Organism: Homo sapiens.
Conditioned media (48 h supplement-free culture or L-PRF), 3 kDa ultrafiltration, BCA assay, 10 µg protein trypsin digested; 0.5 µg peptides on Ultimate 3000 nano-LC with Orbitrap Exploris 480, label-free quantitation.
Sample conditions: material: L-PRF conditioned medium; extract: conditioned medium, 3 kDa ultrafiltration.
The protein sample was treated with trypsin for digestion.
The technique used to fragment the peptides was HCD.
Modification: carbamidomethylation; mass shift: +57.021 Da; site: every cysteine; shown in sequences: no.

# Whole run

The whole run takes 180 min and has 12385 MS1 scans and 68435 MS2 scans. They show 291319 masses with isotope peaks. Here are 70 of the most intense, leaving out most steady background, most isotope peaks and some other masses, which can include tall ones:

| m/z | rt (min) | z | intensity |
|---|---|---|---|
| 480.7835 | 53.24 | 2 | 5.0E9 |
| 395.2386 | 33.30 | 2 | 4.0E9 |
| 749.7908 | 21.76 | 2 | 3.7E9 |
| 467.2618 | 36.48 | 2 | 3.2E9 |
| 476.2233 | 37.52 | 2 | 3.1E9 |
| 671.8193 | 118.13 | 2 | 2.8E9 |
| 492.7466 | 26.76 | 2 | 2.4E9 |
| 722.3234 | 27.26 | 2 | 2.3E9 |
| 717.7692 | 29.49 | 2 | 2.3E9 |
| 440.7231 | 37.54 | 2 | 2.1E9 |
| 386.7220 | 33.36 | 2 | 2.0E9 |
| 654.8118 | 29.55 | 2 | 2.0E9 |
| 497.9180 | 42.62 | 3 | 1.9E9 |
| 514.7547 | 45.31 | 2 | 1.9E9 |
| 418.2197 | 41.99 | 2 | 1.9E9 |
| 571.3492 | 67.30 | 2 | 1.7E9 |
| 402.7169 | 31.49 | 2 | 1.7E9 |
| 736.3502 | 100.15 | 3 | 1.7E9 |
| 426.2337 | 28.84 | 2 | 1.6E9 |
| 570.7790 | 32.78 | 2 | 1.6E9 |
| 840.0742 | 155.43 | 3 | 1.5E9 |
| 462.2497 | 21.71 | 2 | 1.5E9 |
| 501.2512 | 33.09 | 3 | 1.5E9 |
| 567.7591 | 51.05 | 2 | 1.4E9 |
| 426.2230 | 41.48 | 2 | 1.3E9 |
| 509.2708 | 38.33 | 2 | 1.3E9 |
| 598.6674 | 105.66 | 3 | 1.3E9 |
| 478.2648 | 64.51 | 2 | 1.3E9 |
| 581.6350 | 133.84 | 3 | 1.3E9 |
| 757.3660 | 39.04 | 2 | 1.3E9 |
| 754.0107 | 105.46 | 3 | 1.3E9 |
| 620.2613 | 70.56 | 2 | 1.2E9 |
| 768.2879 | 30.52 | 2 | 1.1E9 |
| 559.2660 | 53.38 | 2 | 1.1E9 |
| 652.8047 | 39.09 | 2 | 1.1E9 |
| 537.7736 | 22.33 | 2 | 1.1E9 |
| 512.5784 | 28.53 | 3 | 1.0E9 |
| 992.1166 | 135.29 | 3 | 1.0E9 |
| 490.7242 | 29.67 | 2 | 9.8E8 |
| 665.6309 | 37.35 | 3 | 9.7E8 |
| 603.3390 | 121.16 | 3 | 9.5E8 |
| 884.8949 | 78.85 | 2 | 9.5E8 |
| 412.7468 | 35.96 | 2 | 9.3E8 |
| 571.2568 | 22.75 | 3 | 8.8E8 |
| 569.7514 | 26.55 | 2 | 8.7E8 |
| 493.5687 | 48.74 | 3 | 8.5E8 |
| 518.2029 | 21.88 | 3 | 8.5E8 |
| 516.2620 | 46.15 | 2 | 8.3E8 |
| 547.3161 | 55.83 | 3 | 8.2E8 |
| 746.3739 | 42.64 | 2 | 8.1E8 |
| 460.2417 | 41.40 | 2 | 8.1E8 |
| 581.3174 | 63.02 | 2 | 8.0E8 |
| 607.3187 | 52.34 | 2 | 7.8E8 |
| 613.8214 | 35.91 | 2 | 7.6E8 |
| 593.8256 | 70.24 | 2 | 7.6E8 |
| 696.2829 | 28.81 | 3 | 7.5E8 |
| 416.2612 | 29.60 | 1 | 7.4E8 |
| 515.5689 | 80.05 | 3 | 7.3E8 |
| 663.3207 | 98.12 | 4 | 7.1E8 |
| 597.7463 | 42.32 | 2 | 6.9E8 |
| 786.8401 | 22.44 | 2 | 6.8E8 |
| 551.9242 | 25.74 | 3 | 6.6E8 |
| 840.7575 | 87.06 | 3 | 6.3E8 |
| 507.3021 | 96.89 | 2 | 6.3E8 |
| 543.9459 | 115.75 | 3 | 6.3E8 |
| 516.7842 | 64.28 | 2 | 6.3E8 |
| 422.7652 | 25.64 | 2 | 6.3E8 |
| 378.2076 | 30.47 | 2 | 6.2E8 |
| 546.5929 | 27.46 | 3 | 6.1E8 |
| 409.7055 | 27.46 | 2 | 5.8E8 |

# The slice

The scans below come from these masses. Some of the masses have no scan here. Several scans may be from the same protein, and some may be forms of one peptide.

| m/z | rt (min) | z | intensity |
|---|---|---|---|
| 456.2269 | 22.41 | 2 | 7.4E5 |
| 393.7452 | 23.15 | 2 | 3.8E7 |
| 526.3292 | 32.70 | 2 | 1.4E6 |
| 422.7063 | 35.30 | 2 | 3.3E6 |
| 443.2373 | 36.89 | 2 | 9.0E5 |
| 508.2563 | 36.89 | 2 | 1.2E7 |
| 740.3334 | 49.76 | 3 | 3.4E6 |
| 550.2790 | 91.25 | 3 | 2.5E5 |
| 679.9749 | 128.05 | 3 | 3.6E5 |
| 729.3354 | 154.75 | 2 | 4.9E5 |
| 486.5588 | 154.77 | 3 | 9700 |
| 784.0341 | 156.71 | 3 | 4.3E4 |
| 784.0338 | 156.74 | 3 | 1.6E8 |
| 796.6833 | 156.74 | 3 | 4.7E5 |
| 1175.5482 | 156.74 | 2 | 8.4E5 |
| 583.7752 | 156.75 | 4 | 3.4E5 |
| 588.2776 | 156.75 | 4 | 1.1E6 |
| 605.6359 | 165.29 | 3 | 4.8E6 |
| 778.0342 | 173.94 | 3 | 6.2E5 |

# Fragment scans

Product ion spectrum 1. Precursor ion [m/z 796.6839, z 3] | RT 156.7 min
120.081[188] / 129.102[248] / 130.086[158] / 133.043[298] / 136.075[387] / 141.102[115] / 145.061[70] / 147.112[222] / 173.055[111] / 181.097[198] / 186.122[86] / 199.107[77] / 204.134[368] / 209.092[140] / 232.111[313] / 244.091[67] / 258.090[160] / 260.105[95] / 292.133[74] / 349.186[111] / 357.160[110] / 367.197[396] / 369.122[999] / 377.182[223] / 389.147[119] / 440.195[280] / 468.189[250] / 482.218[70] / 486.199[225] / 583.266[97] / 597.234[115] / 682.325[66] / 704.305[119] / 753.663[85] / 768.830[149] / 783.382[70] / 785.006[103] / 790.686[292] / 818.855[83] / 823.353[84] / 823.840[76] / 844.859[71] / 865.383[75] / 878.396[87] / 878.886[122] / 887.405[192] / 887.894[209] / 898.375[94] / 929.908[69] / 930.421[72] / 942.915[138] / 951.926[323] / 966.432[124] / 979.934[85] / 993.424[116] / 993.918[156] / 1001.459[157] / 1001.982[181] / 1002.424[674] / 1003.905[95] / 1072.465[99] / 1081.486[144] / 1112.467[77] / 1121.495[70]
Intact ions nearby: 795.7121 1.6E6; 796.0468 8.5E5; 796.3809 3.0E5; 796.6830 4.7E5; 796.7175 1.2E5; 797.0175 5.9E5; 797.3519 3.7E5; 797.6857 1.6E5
Peptide call: EPCVESLVSQYFQTVTDYGK with a calcium ion in place of two protons (+37.947 Da) (unlocalised)
Confidence in the match: 0.40
From: Apolipoprotein A-II (APOA2, P02652), if the peptide is right
Assignments: 369.122 = b3-H2O; 367.197 = y3; 136.075 = Y immonium; 204.134 = y2; 951.926 = y16(2+); 232.111 = int(CV-CO); 133.043 = C(cam) immonium; 790.686 = precursor-H2O(3+); 468.189 = b4-H2O; 129.102 = y1-H2O; 486.199 = b4; 377.182 = int(FQT); 147.112 = y1; 120.081 = F immonium; 258.090 = int(PC); 130.086 = y1-NH3; 1001.459 = y17(2+); 1081.486 = y18(2+); 209.092 = b2-H2O; 942.915 = y16-H2O(2+); 349.186 = y3-H2O; 357.160 = int(PCV); 1072.465 = y18-H2O(2+); 583.266 = y5; 260.105 = int(CV); 186.122 = y2-H2O; 753.663 = y19(3+); 199.107 = a2; 1121.495 = y19-NH3(2+); 482.218 = y4; 783.382 = y7

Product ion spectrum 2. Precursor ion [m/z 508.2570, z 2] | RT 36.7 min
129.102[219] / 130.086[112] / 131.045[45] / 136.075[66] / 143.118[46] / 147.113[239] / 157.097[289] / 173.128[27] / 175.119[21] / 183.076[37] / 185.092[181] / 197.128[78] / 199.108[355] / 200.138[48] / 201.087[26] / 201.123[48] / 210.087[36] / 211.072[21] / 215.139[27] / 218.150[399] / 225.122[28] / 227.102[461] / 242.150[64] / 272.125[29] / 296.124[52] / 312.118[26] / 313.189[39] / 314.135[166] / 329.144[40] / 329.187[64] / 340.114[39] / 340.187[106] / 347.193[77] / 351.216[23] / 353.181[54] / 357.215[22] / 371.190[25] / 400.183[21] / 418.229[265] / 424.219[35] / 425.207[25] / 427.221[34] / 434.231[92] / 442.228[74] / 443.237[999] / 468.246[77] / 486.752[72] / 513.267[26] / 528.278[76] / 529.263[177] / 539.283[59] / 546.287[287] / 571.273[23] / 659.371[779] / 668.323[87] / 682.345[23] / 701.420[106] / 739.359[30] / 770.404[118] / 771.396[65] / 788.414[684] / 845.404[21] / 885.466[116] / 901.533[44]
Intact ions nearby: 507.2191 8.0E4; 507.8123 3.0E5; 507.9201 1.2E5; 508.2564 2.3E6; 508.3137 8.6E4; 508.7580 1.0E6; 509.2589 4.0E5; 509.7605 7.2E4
Peptide call: [+43.0058]-SPELQAEAK
Confidence in the match: 0.90
From: Apolipoprotein A-II (APOA2, P02652)
Assignments: 443.237 = y8(2+); 659.371 = y6; 788.414 = y7; 227.102 = int(PE); 218.150 = y2; 199.108 = int(PE-CO); 546.287 = y5; 418.229 = y4; 147.113 = y1; 129.102 = y1-H2O; 529.263 = y5-NH3; 770.404 = y7-H2O; 885.466 = y8; 130.086 = y1-NH3; 340.187 = int(PEL); 434.231 = y8-H2O(2+); 668.323 = int(PELQAE); 347.193 = y3; 468.246 = int(PELQ); 528.278 = y5-H2O; 442.228 = int(ELQA); 242.150 = int(LQ); 539.283 = int(PELQA); 353.181 = int(ELQ-H2O); 201.123 = y2-NH3; 200.138 = y2-H2O; 131.045 = b1; 329.144 = a3; 313.189 = int(LQA); 183.076 = int(AE-H2O); 210.087 = b2-H2O; 272.125 = int(AEA); 201.087 = int(AE); 371.190 = int(ELQ); 400.183 = int(QAEA)

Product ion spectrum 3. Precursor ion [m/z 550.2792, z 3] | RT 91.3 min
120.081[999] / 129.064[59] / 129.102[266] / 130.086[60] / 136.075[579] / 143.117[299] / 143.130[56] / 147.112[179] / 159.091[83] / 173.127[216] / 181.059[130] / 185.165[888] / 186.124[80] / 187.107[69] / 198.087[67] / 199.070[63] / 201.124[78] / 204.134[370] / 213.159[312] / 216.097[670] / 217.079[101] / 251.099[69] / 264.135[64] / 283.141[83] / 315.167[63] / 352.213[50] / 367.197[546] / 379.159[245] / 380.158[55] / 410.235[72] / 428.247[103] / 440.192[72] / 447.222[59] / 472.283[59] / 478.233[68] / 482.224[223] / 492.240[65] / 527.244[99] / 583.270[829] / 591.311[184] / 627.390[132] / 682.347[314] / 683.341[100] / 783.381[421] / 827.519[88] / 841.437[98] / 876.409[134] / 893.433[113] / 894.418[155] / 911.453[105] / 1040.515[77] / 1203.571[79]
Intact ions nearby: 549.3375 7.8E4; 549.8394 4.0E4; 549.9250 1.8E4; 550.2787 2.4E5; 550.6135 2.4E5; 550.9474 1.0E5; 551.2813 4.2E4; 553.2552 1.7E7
Peptide call: LVSQYFQTVTDYGK
Confidence in the match: 0.99
From: Apolipoprotein A-II (APOA2, P02652)
Assignments: 120.081 = F immonium; 185.165 = a2; 583.270 = y5; 216.097 = int(SQ); 136.075 = Y immonium; 367.197 = y3; 783.381 = y7; 204.134 = y2; 213.159 = b2; 129.102 = y1-H2O; 379.159 = int(SQY); 482.224 = y4; 173.127 = int(TV-CO); 591.311 = b5; 147.112 = y1; 894.418 = y8-NH3; 893.433 = y8-H2O; 428.247 = b4; 217.079 = int(TD); 186.124 = y2-H2O; 1203.571 = y10-H2O; 201.124 = int(TV); 410.235 = b4-H2O; 187.107 = y2-NH3; 198.087 = int(SQ-H2O); 199.070 = int(TD-H2O); 315.167 = int(VSQ); 130.086 = y1-NH3; 447.222 = y8-H2O(2+)

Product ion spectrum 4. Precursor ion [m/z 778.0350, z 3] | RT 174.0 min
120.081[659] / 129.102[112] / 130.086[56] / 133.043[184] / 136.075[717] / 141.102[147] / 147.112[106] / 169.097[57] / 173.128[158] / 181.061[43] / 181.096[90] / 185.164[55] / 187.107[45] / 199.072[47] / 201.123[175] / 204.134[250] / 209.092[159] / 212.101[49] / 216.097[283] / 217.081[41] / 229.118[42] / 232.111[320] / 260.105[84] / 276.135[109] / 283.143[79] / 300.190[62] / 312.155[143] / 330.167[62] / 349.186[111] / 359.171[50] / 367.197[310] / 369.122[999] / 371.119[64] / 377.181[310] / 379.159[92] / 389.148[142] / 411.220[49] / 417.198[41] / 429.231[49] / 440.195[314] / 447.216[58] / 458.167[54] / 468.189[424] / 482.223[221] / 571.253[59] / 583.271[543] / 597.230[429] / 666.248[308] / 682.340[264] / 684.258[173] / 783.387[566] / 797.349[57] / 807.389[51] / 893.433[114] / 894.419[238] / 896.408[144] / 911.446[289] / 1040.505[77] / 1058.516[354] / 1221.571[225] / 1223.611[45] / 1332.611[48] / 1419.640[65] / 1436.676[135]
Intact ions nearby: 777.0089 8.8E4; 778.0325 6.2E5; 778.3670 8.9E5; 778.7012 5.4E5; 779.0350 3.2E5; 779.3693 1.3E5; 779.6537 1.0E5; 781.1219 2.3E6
Against scan 3, the neutral mass is about 683.27 Da heavier. The peaks in common include scan 3's y1, y2, y3, y4, y5 and y7. Moved by the same mass: that scan's b2 to 896.408 (b8 here).
Peptide call: [-18.0106]-EPCVESLVSQYFQTVTDYGK
Confidence in the match: 0.75
From: Apolipoprotein A-II (APOA2, P02652), if the peptide is right
Assignments: 369.122 = b3; 136.075 = Y immonium; 120.081 = F immonium; 783.387 = y7; 583.271 = y5; 597.230 = b5; 468.189 = b4; 1058.516 = y9; 232.111 = int(CV-CO); 440.195 = a4; 367.197 = y3; 377.181 = int(FQT); 666.248 = b6-H2O; 911.446 = y8; 216.097 = int(SQ); 682.340 = y6; 204.134 = y2; 894.419 = y8-NH3; 1221.571 = y10; 482.223 = y4; 133.043 = C(cam) immonium; 201.123 = int(SL); 684.258 = b6; 209.092 = b2; 173.128 = int(SL-CO); 896.408 = b8; 312.155 = int(ESL-H2O); 389.148 = int(CVE); 1436.676 = y12; 893.433 = y8-H2O; 129.102 = y1-H2O; 349.186 = y3-H2O; 276.135 = int(FQ); 147.112 = y1; 379.159 = int(SQY); 181.096 = a2; 260.105 = int(CV); 1040.505 = y9-H2O; 1419.640 = y12-NH3; 300.190 = int(SLV); 330.167 = int(ESL); 447.216 = y8-H2O(2+); 797.349 = b7; 130.086 = y1-NH3; 359.171 = int(FQT-H2O); 429.231 = int(VESL); 1332.611 = y11-NH3; 199.072 = int(ES-H2O); 187.107 = y2-NH3; 229.118 = int(VE); 217.081 = int(ES); 417.198 = int(TVTD)

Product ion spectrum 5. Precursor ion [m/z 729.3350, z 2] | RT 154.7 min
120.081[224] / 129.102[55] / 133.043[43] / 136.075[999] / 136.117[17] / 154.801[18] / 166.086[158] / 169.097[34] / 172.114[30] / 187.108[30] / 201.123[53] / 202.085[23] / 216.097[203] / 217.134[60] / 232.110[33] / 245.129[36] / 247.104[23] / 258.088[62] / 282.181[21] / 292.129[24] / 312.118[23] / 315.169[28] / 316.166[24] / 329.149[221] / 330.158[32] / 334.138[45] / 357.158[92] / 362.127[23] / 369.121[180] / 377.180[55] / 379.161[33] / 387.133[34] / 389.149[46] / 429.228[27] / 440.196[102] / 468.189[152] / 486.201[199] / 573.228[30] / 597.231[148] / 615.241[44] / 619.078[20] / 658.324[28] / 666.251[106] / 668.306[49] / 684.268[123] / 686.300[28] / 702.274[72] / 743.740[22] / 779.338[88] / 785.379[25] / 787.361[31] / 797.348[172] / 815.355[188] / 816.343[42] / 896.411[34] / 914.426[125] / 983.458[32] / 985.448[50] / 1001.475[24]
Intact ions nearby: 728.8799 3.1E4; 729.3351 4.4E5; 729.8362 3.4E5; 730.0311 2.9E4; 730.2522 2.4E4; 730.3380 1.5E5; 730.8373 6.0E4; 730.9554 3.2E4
Peptide call: EPCVESLVSQYF
Confidence in the match: 0.99
From: Apolipoprotein A-II (APOA2, P02652)
Assignments: 136.075 = Y immonium; 120.081 = F immonium; 329.149 = y2; 216.097 = int(SQ); 486.201 = b4; 815.355 = b7; 369.121 = b3-H2O; 797.348 = b7-H2O; 166.086 = y1; 468.189 = b4-H2O; 597.231 = b5-H2O; 914.426 = b8; 684.268 = b6-H2O; 357.158 = int(PCV); 702.274 = b6; 258.088 = int(PC); 201.123 = int(SL); 389.149 = int(CVE); 615.241 = b5; 133.043 = C(cam) immonium; 169.097 = int(VS-H2O); 896.411 = b8-H2O; 387.133 = b3; 379.161 = int(SQY); 787.361 = a7; 187.108 = int(VS); 292.129 = int(QY)

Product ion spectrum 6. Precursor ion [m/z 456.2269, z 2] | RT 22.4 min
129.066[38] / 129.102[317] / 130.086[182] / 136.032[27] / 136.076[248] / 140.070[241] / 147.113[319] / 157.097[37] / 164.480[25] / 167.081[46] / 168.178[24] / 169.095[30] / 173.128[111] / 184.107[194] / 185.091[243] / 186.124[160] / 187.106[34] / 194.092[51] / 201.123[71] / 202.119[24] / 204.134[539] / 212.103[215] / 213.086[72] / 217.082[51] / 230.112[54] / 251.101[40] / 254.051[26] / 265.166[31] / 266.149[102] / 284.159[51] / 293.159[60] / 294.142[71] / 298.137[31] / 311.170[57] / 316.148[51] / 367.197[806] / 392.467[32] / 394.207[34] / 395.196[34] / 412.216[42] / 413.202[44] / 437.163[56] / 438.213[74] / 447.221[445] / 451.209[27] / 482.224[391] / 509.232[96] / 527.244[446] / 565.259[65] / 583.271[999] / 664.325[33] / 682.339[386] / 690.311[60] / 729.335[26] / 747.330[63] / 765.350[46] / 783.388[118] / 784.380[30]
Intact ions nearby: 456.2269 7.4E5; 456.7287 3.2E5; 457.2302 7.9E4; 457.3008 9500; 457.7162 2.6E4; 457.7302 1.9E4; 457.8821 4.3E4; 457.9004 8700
Compared with scan 3, this peptide measures about 737.38 Da lighter. Shared peaks include that scan's y1, y2, y3, y4, y5 and y7.
Peptide call: QTVTDYGK
Confidence in the match: 0.99
From: Apolipoprotein A-II (APOA2, P02652)
Assignments: 583.271 = y5; 367.197 = y3; 204.134 = y2; 527.244 = b5-H2O; 447.221 = precursor-H2O(2+); 482.224 = y4; 682.339 = y6; 147.113 = y1; 129.102 = y1-H2O; 136.076 = Y immonium; 212.103 = b2-H2O; 130.086 = y1-NH3; 186.124 = y2-H2O; 783.388 = y7; 173.128 = int(TV-CO); 213.086 = b2-NH3; 201.123 = int(TV); 565.259 = y5-H2O; 747.330 = b7-H2O; 690.311 = b6-H2O; 311.170 = b3-H2O; 437.163 = int(TDYG); 230.112 = b2; 217.082 = int(TD); 316.148 = int(VTD); 413.202 = b4-NH3; 412.216 = b4-H2O; 187.106 = y2-NH3; 664.325 = y6-H2O; 298.137 = int(VTD-H2O); 202.119 = a2

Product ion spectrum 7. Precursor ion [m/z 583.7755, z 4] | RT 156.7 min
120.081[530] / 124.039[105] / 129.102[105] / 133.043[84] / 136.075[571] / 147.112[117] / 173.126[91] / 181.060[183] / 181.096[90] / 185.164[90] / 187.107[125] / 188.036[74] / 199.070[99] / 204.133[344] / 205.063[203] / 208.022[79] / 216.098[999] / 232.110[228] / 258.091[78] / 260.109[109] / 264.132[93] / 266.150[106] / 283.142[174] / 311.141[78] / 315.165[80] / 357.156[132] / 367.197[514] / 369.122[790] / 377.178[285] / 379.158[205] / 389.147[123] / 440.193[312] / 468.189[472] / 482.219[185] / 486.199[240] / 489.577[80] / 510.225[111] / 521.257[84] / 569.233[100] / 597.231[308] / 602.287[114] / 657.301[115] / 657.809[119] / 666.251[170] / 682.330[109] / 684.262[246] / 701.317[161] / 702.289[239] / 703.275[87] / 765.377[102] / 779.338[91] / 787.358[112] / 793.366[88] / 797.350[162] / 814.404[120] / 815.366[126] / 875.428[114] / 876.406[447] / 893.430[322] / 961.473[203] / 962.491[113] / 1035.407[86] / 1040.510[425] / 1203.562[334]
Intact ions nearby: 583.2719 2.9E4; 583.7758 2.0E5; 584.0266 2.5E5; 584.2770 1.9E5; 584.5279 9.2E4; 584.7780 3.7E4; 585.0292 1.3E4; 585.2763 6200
Relative to scan 3, the neutral mass is about 683.26 Da heavier. Recurring here: scan 3's y1, y2, y3 and y4.
Peptide call: EPCVESLVSQYFQT[-18.0106]VTDYGK
Confidence in the match: 0.75
Lower-ranked matches: EPCVESLVSQYFQTVT[-18.0106]DYGK (0.10)
From: Apolipoprotein A-II (APOA2, P02652)
Assignments, taking the likeliest candidate: 216.098 = int(SQ); 369.122 = b3-H2O; 136.075 = Y immonium; 120.081 = F immonium; 367.197 = y3; 468.189 = b4-H2O; 876.406 = y8-NH3; 1040.510 = y9; 204.133 = y2; 1203.562 = y10; 893.430 = y8; 597.231 = b5-H2O; 684.262 = b6-H2O; 486.199 = b4; 702.289 = b6; 379.158 = int(SQY); 482.219 = y4; 283.142 = int(YF-CO); 797.350 = b7-H2O; 701.317 = y12-NH3(2+); 357.156 = int(PCV); 815.366 = b7; 187.107 = y2-NH3; 389.147 = int(CVE); 657.809 = y11-NH3(2+); 147.112 = y1; 657.301 = y11-H2O(2+); 602.287 = y10(2+); 875.428 = y8-H2O; 787.358 = a7; 682.330 = y6; 129.102 = y1-H2O; 765.377 = y7; 133.043 = C(cam) immonium; 315.165 = int(VSQ); 311.141 = int(YF); 258.091 = int(PC)

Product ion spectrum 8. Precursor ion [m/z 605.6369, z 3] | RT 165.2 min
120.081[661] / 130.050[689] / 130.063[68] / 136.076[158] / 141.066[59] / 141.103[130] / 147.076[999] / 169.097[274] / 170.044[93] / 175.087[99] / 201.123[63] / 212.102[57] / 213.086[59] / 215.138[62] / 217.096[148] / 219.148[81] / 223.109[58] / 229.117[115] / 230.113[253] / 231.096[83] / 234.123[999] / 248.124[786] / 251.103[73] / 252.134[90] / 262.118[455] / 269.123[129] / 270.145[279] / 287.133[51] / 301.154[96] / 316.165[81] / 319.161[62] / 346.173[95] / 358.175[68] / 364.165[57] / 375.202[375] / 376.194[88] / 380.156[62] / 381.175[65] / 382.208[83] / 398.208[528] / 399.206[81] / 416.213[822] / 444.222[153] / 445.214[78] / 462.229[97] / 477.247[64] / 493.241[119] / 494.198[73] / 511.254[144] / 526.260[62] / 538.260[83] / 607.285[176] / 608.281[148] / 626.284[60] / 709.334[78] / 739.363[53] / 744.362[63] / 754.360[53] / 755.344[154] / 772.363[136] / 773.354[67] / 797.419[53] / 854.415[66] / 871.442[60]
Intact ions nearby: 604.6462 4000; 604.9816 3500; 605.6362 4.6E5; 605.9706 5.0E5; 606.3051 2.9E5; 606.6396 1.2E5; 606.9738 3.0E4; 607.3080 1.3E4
Peptide call: NFLSYFVELGTQPATQ
Confidence in the match: 0.99
From: Apolipoprotein A-II (APOA2, P02652)
Assignments: 147.076 = y1; 234.123 = a2; 416.213 = y4; 248.124 = y2; 130.050 = y1-NH3; 120.081 = F immonium; 262.118 = b2; 375.202 = b3; 270.145 = int(PAT); 169.097 = int(PA); 230.113 = y2-H2O; 607.285 = b5-H2O; 136.076 = Y immonium; 755.344 = b6-NH3; 444.222 = b4-H2O; 511.254 = int(FLSY); 772.363 = b6; 141.103 = int(PA-CO); 269.123 = int(GTQ-H2O); 229.117 = int(VE); 462.229 = b4; 301.154 = y3-H2O; 252.134 = int(PAT-H2O); 231.096 = y2-NH3; 251.103 = int(SY); 358.175 = b3-NH3; 854.415 = b7-NH3; 201.123 = int(LS); 319.161 = y3; 526.260 = y5-H2O; 223.109 = int(SY-CO); 754.360 = b6-H2O; 797.419 = y8-H2O; 287.133 = int(GTQ)

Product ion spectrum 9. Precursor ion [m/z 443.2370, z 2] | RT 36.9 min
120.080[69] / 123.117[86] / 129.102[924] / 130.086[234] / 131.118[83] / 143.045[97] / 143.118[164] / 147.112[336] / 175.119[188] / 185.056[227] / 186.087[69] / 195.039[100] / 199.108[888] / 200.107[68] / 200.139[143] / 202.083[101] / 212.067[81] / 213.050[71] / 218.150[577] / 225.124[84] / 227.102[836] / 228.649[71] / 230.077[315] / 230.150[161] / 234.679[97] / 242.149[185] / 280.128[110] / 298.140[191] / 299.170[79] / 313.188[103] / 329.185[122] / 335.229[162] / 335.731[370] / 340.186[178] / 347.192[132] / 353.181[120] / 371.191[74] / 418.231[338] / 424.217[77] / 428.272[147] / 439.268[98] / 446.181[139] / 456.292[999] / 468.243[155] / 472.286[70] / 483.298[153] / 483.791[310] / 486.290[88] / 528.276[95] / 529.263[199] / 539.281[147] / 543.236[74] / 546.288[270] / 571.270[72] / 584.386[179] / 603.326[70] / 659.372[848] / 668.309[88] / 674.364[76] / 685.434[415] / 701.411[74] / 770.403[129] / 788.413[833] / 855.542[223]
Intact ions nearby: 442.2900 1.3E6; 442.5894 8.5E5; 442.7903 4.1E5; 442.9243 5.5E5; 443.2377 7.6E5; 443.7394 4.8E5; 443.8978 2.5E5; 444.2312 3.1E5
Compared with scan 2, the neutral mass is about 130.04 Da lighter. The two peak together, so the shorter may have broken off the longer in the ion source. Recurring here: scan 2's y1, y2, y3, y4, y5, y6 and y7.
Peptide call: PELQAEAK
Confidence in the match: 0.99
From: Apolipoprotein A-II (APOA2, P02652)
Assignments: 129.102 = y1-H2O; 199.108 = a2; 659.372 = y6; 227.102 = b2; 788.413 = y7; 218.150 = y2; 418.231 = y4; 147.112 = y1; 546.288 = y5; 130.086 = y1-NH3; 529.263 = y5-NH3; 242.149 = int(LQ); 340.186 = b3; 468.243 = b4; 539.281 = b5; 200.139 = y2-H2O; 347.192 = y3; 770.403 = y7-H2O; 329.185 = y3-H2O; 353.181 = int(ELQ-H2O); 313.188 = int(LQA); 528.276 = y5-H2O; 371.191 = int(ELQ)

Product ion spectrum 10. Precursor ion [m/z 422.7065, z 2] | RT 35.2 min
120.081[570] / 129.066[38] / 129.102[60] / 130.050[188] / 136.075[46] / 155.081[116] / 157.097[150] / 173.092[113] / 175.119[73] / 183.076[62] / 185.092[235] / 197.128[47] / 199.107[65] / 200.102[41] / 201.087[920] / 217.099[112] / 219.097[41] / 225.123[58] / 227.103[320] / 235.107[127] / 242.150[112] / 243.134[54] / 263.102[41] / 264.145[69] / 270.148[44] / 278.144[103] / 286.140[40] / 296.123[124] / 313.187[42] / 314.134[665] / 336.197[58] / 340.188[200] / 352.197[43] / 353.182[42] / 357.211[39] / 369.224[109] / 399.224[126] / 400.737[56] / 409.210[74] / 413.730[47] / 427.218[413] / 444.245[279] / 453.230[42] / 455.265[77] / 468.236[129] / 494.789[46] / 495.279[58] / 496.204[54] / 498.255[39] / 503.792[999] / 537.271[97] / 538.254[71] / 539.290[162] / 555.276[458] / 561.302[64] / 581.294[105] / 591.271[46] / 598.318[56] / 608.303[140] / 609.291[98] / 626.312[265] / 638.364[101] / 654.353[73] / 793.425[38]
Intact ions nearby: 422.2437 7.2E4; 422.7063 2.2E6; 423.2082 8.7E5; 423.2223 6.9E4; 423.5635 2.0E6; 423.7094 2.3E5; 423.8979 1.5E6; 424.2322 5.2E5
Peptide call: SPELQAEA
Confidence in the match: 0.95
From: Apolipoprotein A-II (APOA2, P02652)
Assignments: 201.087 = y2-H2O; 314.134 = b3; 555.276 = b5; 427.218 = b4; 227.103 = int(PE); 626.312 = b6; 185.092 = b2; 340.188 = int(PEL); 157.097 = a2; 608.303 = b6-H2O; 399.224 = a4; 296.123 = b3-H2O; 242.150 = int(LQ); 609.291 = b6-NH3; 537.271 = b5-H2O; 409.210 = b4-H2O; 538.254 = b5-NH3; 199.107 = int(PE-CO); 225.123 = int(EL-H2O); 598.318 = a6; 243.134 = int(EL); 313.187 = int(LQA); 200.102 = int(QA); 219.097 = y2; 286.140 = a3

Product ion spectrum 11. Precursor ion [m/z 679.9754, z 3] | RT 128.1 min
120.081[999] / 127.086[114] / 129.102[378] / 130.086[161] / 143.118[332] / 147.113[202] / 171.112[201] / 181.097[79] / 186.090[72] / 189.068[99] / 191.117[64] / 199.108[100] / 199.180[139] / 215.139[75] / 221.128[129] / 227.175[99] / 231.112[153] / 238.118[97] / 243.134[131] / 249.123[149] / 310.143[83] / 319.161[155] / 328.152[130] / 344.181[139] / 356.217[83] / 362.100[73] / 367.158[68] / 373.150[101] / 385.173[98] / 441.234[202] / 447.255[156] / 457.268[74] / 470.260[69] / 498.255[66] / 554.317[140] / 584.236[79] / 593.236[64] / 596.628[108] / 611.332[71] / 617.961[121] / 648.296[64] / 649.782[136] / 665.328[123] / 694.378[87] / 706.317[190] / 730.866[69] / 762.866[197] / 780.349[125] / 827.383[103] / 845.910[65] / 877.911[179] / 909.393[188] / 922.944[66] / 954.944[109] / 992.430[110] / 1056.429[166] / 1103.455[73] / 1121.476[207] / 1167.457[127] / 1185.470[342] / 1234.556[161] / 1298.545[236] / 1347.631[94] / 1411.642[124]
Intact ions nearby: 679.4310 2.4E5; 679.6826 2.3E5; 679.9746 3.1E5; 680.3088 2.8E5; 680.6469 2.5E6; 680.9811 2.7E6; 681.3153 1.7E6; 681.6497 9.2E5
Peptide call: no peptide assigned

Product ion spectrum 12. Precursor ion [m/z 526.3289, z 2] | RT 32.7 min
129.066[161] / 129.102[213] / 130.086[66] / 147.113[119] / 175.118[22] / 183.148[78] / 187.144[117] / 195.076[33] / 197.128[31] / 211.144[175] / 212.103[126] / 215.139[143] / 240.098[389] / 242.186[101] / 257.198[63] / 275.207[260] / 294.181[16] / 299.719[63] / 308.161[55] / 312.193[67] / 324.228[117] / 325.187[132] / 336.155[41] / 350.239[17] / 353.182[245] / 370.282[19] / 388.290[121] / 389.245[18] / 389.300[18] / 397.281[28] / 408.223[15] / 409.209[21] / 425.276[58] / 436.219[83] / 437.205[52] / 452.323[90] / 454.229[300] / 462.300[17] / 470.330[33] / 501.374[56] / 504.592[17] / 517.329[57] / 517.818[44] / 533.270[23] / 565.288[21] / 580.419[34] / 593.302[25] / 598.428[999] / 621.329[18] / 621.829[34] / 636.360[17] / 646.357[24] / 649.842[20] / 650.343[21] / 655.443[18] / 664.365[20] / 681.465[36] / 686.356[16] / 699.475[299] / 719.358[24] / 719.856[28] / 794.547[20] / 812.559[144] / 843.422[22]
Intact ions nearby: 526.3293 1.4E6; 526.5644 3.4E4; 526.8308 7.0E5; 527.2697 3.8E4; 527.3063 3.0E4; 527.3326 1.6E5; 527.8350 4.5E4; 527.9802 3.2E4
Peptide call: [-18.0106]-EQLTPLIKK
Confidence in the match: 0.75
From: Apolipoprotein A-II (APOA2, P02652), if the peptide is right
Assignments: 598.428 = y5; 240.098 = b2; 454.229 = b4; 699.475 = y6; 275.207 = y2; 353.182 = b3; 129.102 = y1-H2O; 211.144 = int(PL); 812.559 = y7; 215.139 = int(LT); 325.187 = a3; 212.103 = a2; 388.290 = y3; 147.113 = y1; 187.144 = int(LT-CO); 324.228 = int(PLI); 242.186 = int(IK); 452.323 = int(PLIK); 436.219 = b4-H2O; 183.148 = int(PL-CO); 312.193 = int(LTP); 130.086 = y1-NH3; 257.198 = y2-H2O; 299.719 = y5(2+); 425.276 = int(LTPL); 501.374 = y4; 437.205 = b4-NH3; 517.818 = precursor-NH3(2+); 336.155 = b3-NH3; 681.465 = y6-H2O; 197.128 = int(LT-H2O); 646.357 = b6-H2O; 533.270 = b5-H2O; 794.547 = y7-H2O; 664.365 = b6; 370.282 = y3-H2O; 462.300 = y8-NH3(2+); 350.239 = y6(2+); 294.181 = int(LTP-H2O)

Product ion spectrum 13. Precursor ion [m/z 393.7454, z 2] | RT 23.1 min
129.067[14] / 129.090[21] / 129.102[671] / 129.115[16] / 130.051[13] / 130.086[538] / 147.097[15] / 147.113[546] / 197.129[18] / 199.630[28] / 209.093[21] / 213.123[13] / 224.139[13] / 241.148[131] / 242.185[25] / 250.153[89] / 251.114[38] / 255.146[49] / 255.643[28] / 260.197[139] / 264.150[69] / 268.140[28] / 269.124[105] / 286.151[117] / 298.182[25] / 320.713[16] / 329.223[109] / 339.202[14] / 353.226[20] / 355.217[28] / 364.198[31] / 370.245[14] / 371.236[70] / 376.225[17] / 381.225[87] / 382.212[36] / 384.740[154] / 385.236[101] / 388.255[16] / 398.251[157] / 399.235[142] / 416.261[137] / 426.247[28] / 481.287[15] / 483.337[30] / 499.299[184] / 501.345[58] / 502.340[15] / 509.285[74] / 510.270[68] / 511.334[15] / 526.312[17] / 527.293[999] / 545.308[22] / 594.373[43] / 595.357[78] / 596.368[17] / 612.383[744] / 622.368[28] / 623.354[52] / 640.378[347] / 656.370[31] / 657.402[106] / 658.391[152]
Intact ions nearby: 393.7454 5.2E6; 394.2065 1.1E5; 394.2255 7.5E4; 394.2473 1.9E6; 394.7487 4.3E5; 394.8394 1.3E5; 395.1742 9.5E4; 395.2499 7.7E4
Peptide call: ERLGALK
Confidence in the match: 0.50
Lower-ranked matches: ERIGAIK (0.50)
From: Class E basic helix-loop-helix protein 40 (BHLHE40, O14503) (or a close relative)
Assignments, taking the likeliest candidate: 527.293 = b5; 612.383 = a6; 129.102 = y1-H2O; 147.113 = y1; 130.086 = y1-NH3; 640.378 = b6; 499.299 = a5; 398.251 = int(RLGA); 384.740 = precursor-H2O(2+); 399.235 = b3; 260.197 = y2; 286.151 = b2; 329.223 = y6(2+); 269.124 = b2-NH3; 385.236 = precursor-NH3(2+); 381.225 = b3-H2O; 509.285 = b5-H2O; 371.236 = a3; 264.150 = b5(2+); 510.270 = b5-NH3; 623.354 = b6-NH3; 255.146 = b5-H2O(2+); 382.212 = b3-NH3; 622.368 = b6-H2O; 268.140 = b2-H2O; 242.185 = y2-H2O; 320.713 = y6-NH3(2+); 388.255 = y4; 129.115 = R immonium; 129.067 = int(GA); 370.245 = y4-H2O

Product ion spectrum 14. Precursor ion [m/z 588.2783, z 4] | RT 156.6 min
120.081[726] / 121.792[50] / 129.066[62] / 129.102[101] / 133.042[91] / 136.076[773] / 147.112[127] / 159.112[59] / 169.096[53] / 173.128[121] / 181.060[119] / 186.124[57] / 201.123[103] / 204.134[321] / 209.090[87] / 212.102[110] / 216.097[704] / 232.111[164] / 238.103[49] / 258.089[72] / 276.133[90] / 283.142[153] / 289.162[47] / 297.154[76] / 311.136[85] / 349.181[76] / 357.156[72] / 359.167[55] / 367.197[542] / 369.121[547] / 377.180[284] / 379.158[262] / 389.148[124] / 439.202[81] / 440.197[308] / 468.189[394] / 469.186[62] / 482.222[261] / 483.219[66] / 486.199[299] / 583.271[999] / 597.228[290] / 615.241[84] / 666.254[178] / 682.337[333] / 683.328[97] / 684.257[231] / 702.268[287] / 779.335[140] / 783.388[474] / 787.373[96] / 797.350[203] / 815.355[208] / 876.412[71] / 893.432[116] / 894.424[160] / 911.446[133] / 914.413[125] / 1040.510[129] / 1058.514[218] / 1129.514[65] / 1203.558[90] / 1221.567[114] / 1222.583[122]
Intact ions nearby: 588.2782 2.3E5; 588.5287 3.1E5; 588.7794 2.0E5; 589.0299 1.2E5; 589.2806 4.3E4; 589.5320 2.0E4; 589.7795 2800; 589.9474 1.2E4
Compared with scan 3, this peptide measures about 701.27 Da heavier. Shared peaks include scan 3's y1, y2, y3, y4, y5 and y7. Shifted by that mass: scan 3's b2 to 914.413 (b8 here), b4 to 1129.514 (b10 here).
Peptide call: EPCVESLVSQYFQTVTDYGK
Confidence in the match: 0.99
From: Apolipoprotein A-II (APOA2, P02652)
Assignments: 583.271 = y5; 136.076 = Y immonium; 120.081 = F immonium; 216.097 = int(SQ); 369.121 = b3-H2O; 367.197 = y3; 783.388 = y7; 468.189 = b4-H2O; 682.337 = y6; 204.134 = y2; 486.199 = b4; 597.228 = b5-H2O; 702.268 = b6; 377.180 = int(FQT); 379.158 = int(SQY); 482.222 = y4; 684.257 = b6-H2O; 1058.514 = y9; 815.355 = b7; 797.350 = b7-H2O; 894.424 = y8-NH3; 283.142 = int(YF-CO); 911.446 = y8; 1040.510 = y9-H2O; 147.112 = y1; 914.413 = b8; 389.148 = int(CVE); 173.128 = int(SL-CO); 893.432 = y8-H2O; 1221.567 = y10; 201.123 = int(SL); 129.102 = y1-H2O; 133.042 = C(cam) immonium; 276.133 = int(FQ); 1203.558 = y10-H2O; 209.090 = b2-H2O; 311.136 = int(YF); 615.241 = b5; 357.156 = int(PCV); 258.089 = int(PC); 1129.514 = b10; 186.124 = y2-H2O; 359.167 = int(FQT-H2O)

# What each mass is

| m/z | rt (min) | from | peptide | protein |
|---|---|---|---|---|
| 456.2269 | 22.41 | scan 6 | QTVTDYGK | APOA2 |
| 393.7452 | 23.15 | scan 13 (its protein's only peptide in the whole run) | ERLGALK (I or L uncertain) | BHLHE40 (or a close relative) (rests on one peptide) |
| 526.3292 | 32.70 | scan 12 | [-18.0106]-EQLTPLIKK (uncertain) | APOA2, if the peptide is right |
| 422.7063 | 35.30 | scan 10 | SPELQAEA | APOA2 |
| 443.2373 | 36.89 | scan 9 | PELQAEAK | APOA2 |
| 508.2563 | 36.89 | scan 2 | [+43.0058]-SPELQAEAK | APOA2 |
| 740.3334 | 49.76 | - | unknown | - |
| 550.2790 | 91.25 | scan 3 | LVSQYFQTVTDYGK | APOA2 |
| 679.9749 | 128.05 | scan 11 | unknown | - |
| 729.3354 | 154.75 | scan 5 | EPCVESLVSQYF | APOA2 |
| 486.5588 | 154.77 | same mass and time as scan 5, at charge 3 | EPCVESLVSQYF | APOA2 |
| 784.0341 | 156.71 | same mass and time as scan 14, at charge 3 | EPCVESLVSQYFQTVTDYGK | APOA2 |
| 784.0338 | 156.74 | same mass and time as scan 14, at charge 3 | EPCVESLVSQYFQTVTDYGK | APOA2 |
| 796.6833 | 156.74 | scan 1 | EPCVESLVSQYFQTVTDYGK with a calcium ion in place of two protons (+37.947 Da) (unlocalised) (only a guess) | APOA2, if the peptide is right |
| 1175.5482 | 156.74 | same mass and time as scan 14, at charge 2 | EPCVESLVSQYFQTVTDYGK | APOA2 |
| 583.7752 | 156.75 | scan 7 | EPCVESLVSQYFQT[-18.0106]VTDYGK (site uncertain) | APOA2 |
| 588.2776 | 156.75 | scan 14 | EPCVESLVSQYFQTVTDYGK | APOA2 |
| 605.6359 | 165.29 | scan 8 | NFLSYFVELGTQPATQ | APOA2 |
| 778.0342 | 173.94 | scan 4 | [-18.0106]-EPCVESLVSQYFQTVTDYGK (uncertain) | APOA2, if the peptide is right |

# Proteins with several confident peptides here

- Scans 2, 3, 5, 6, 7, 8, 9, 10 and 14: 8 peptides of Apolipoprotein A-II (APOA2, P02652). These scans cover residues 27-46, 54-62 and 85-100 of its 100 residues. Scans 1, 4 and 12 may belong here too.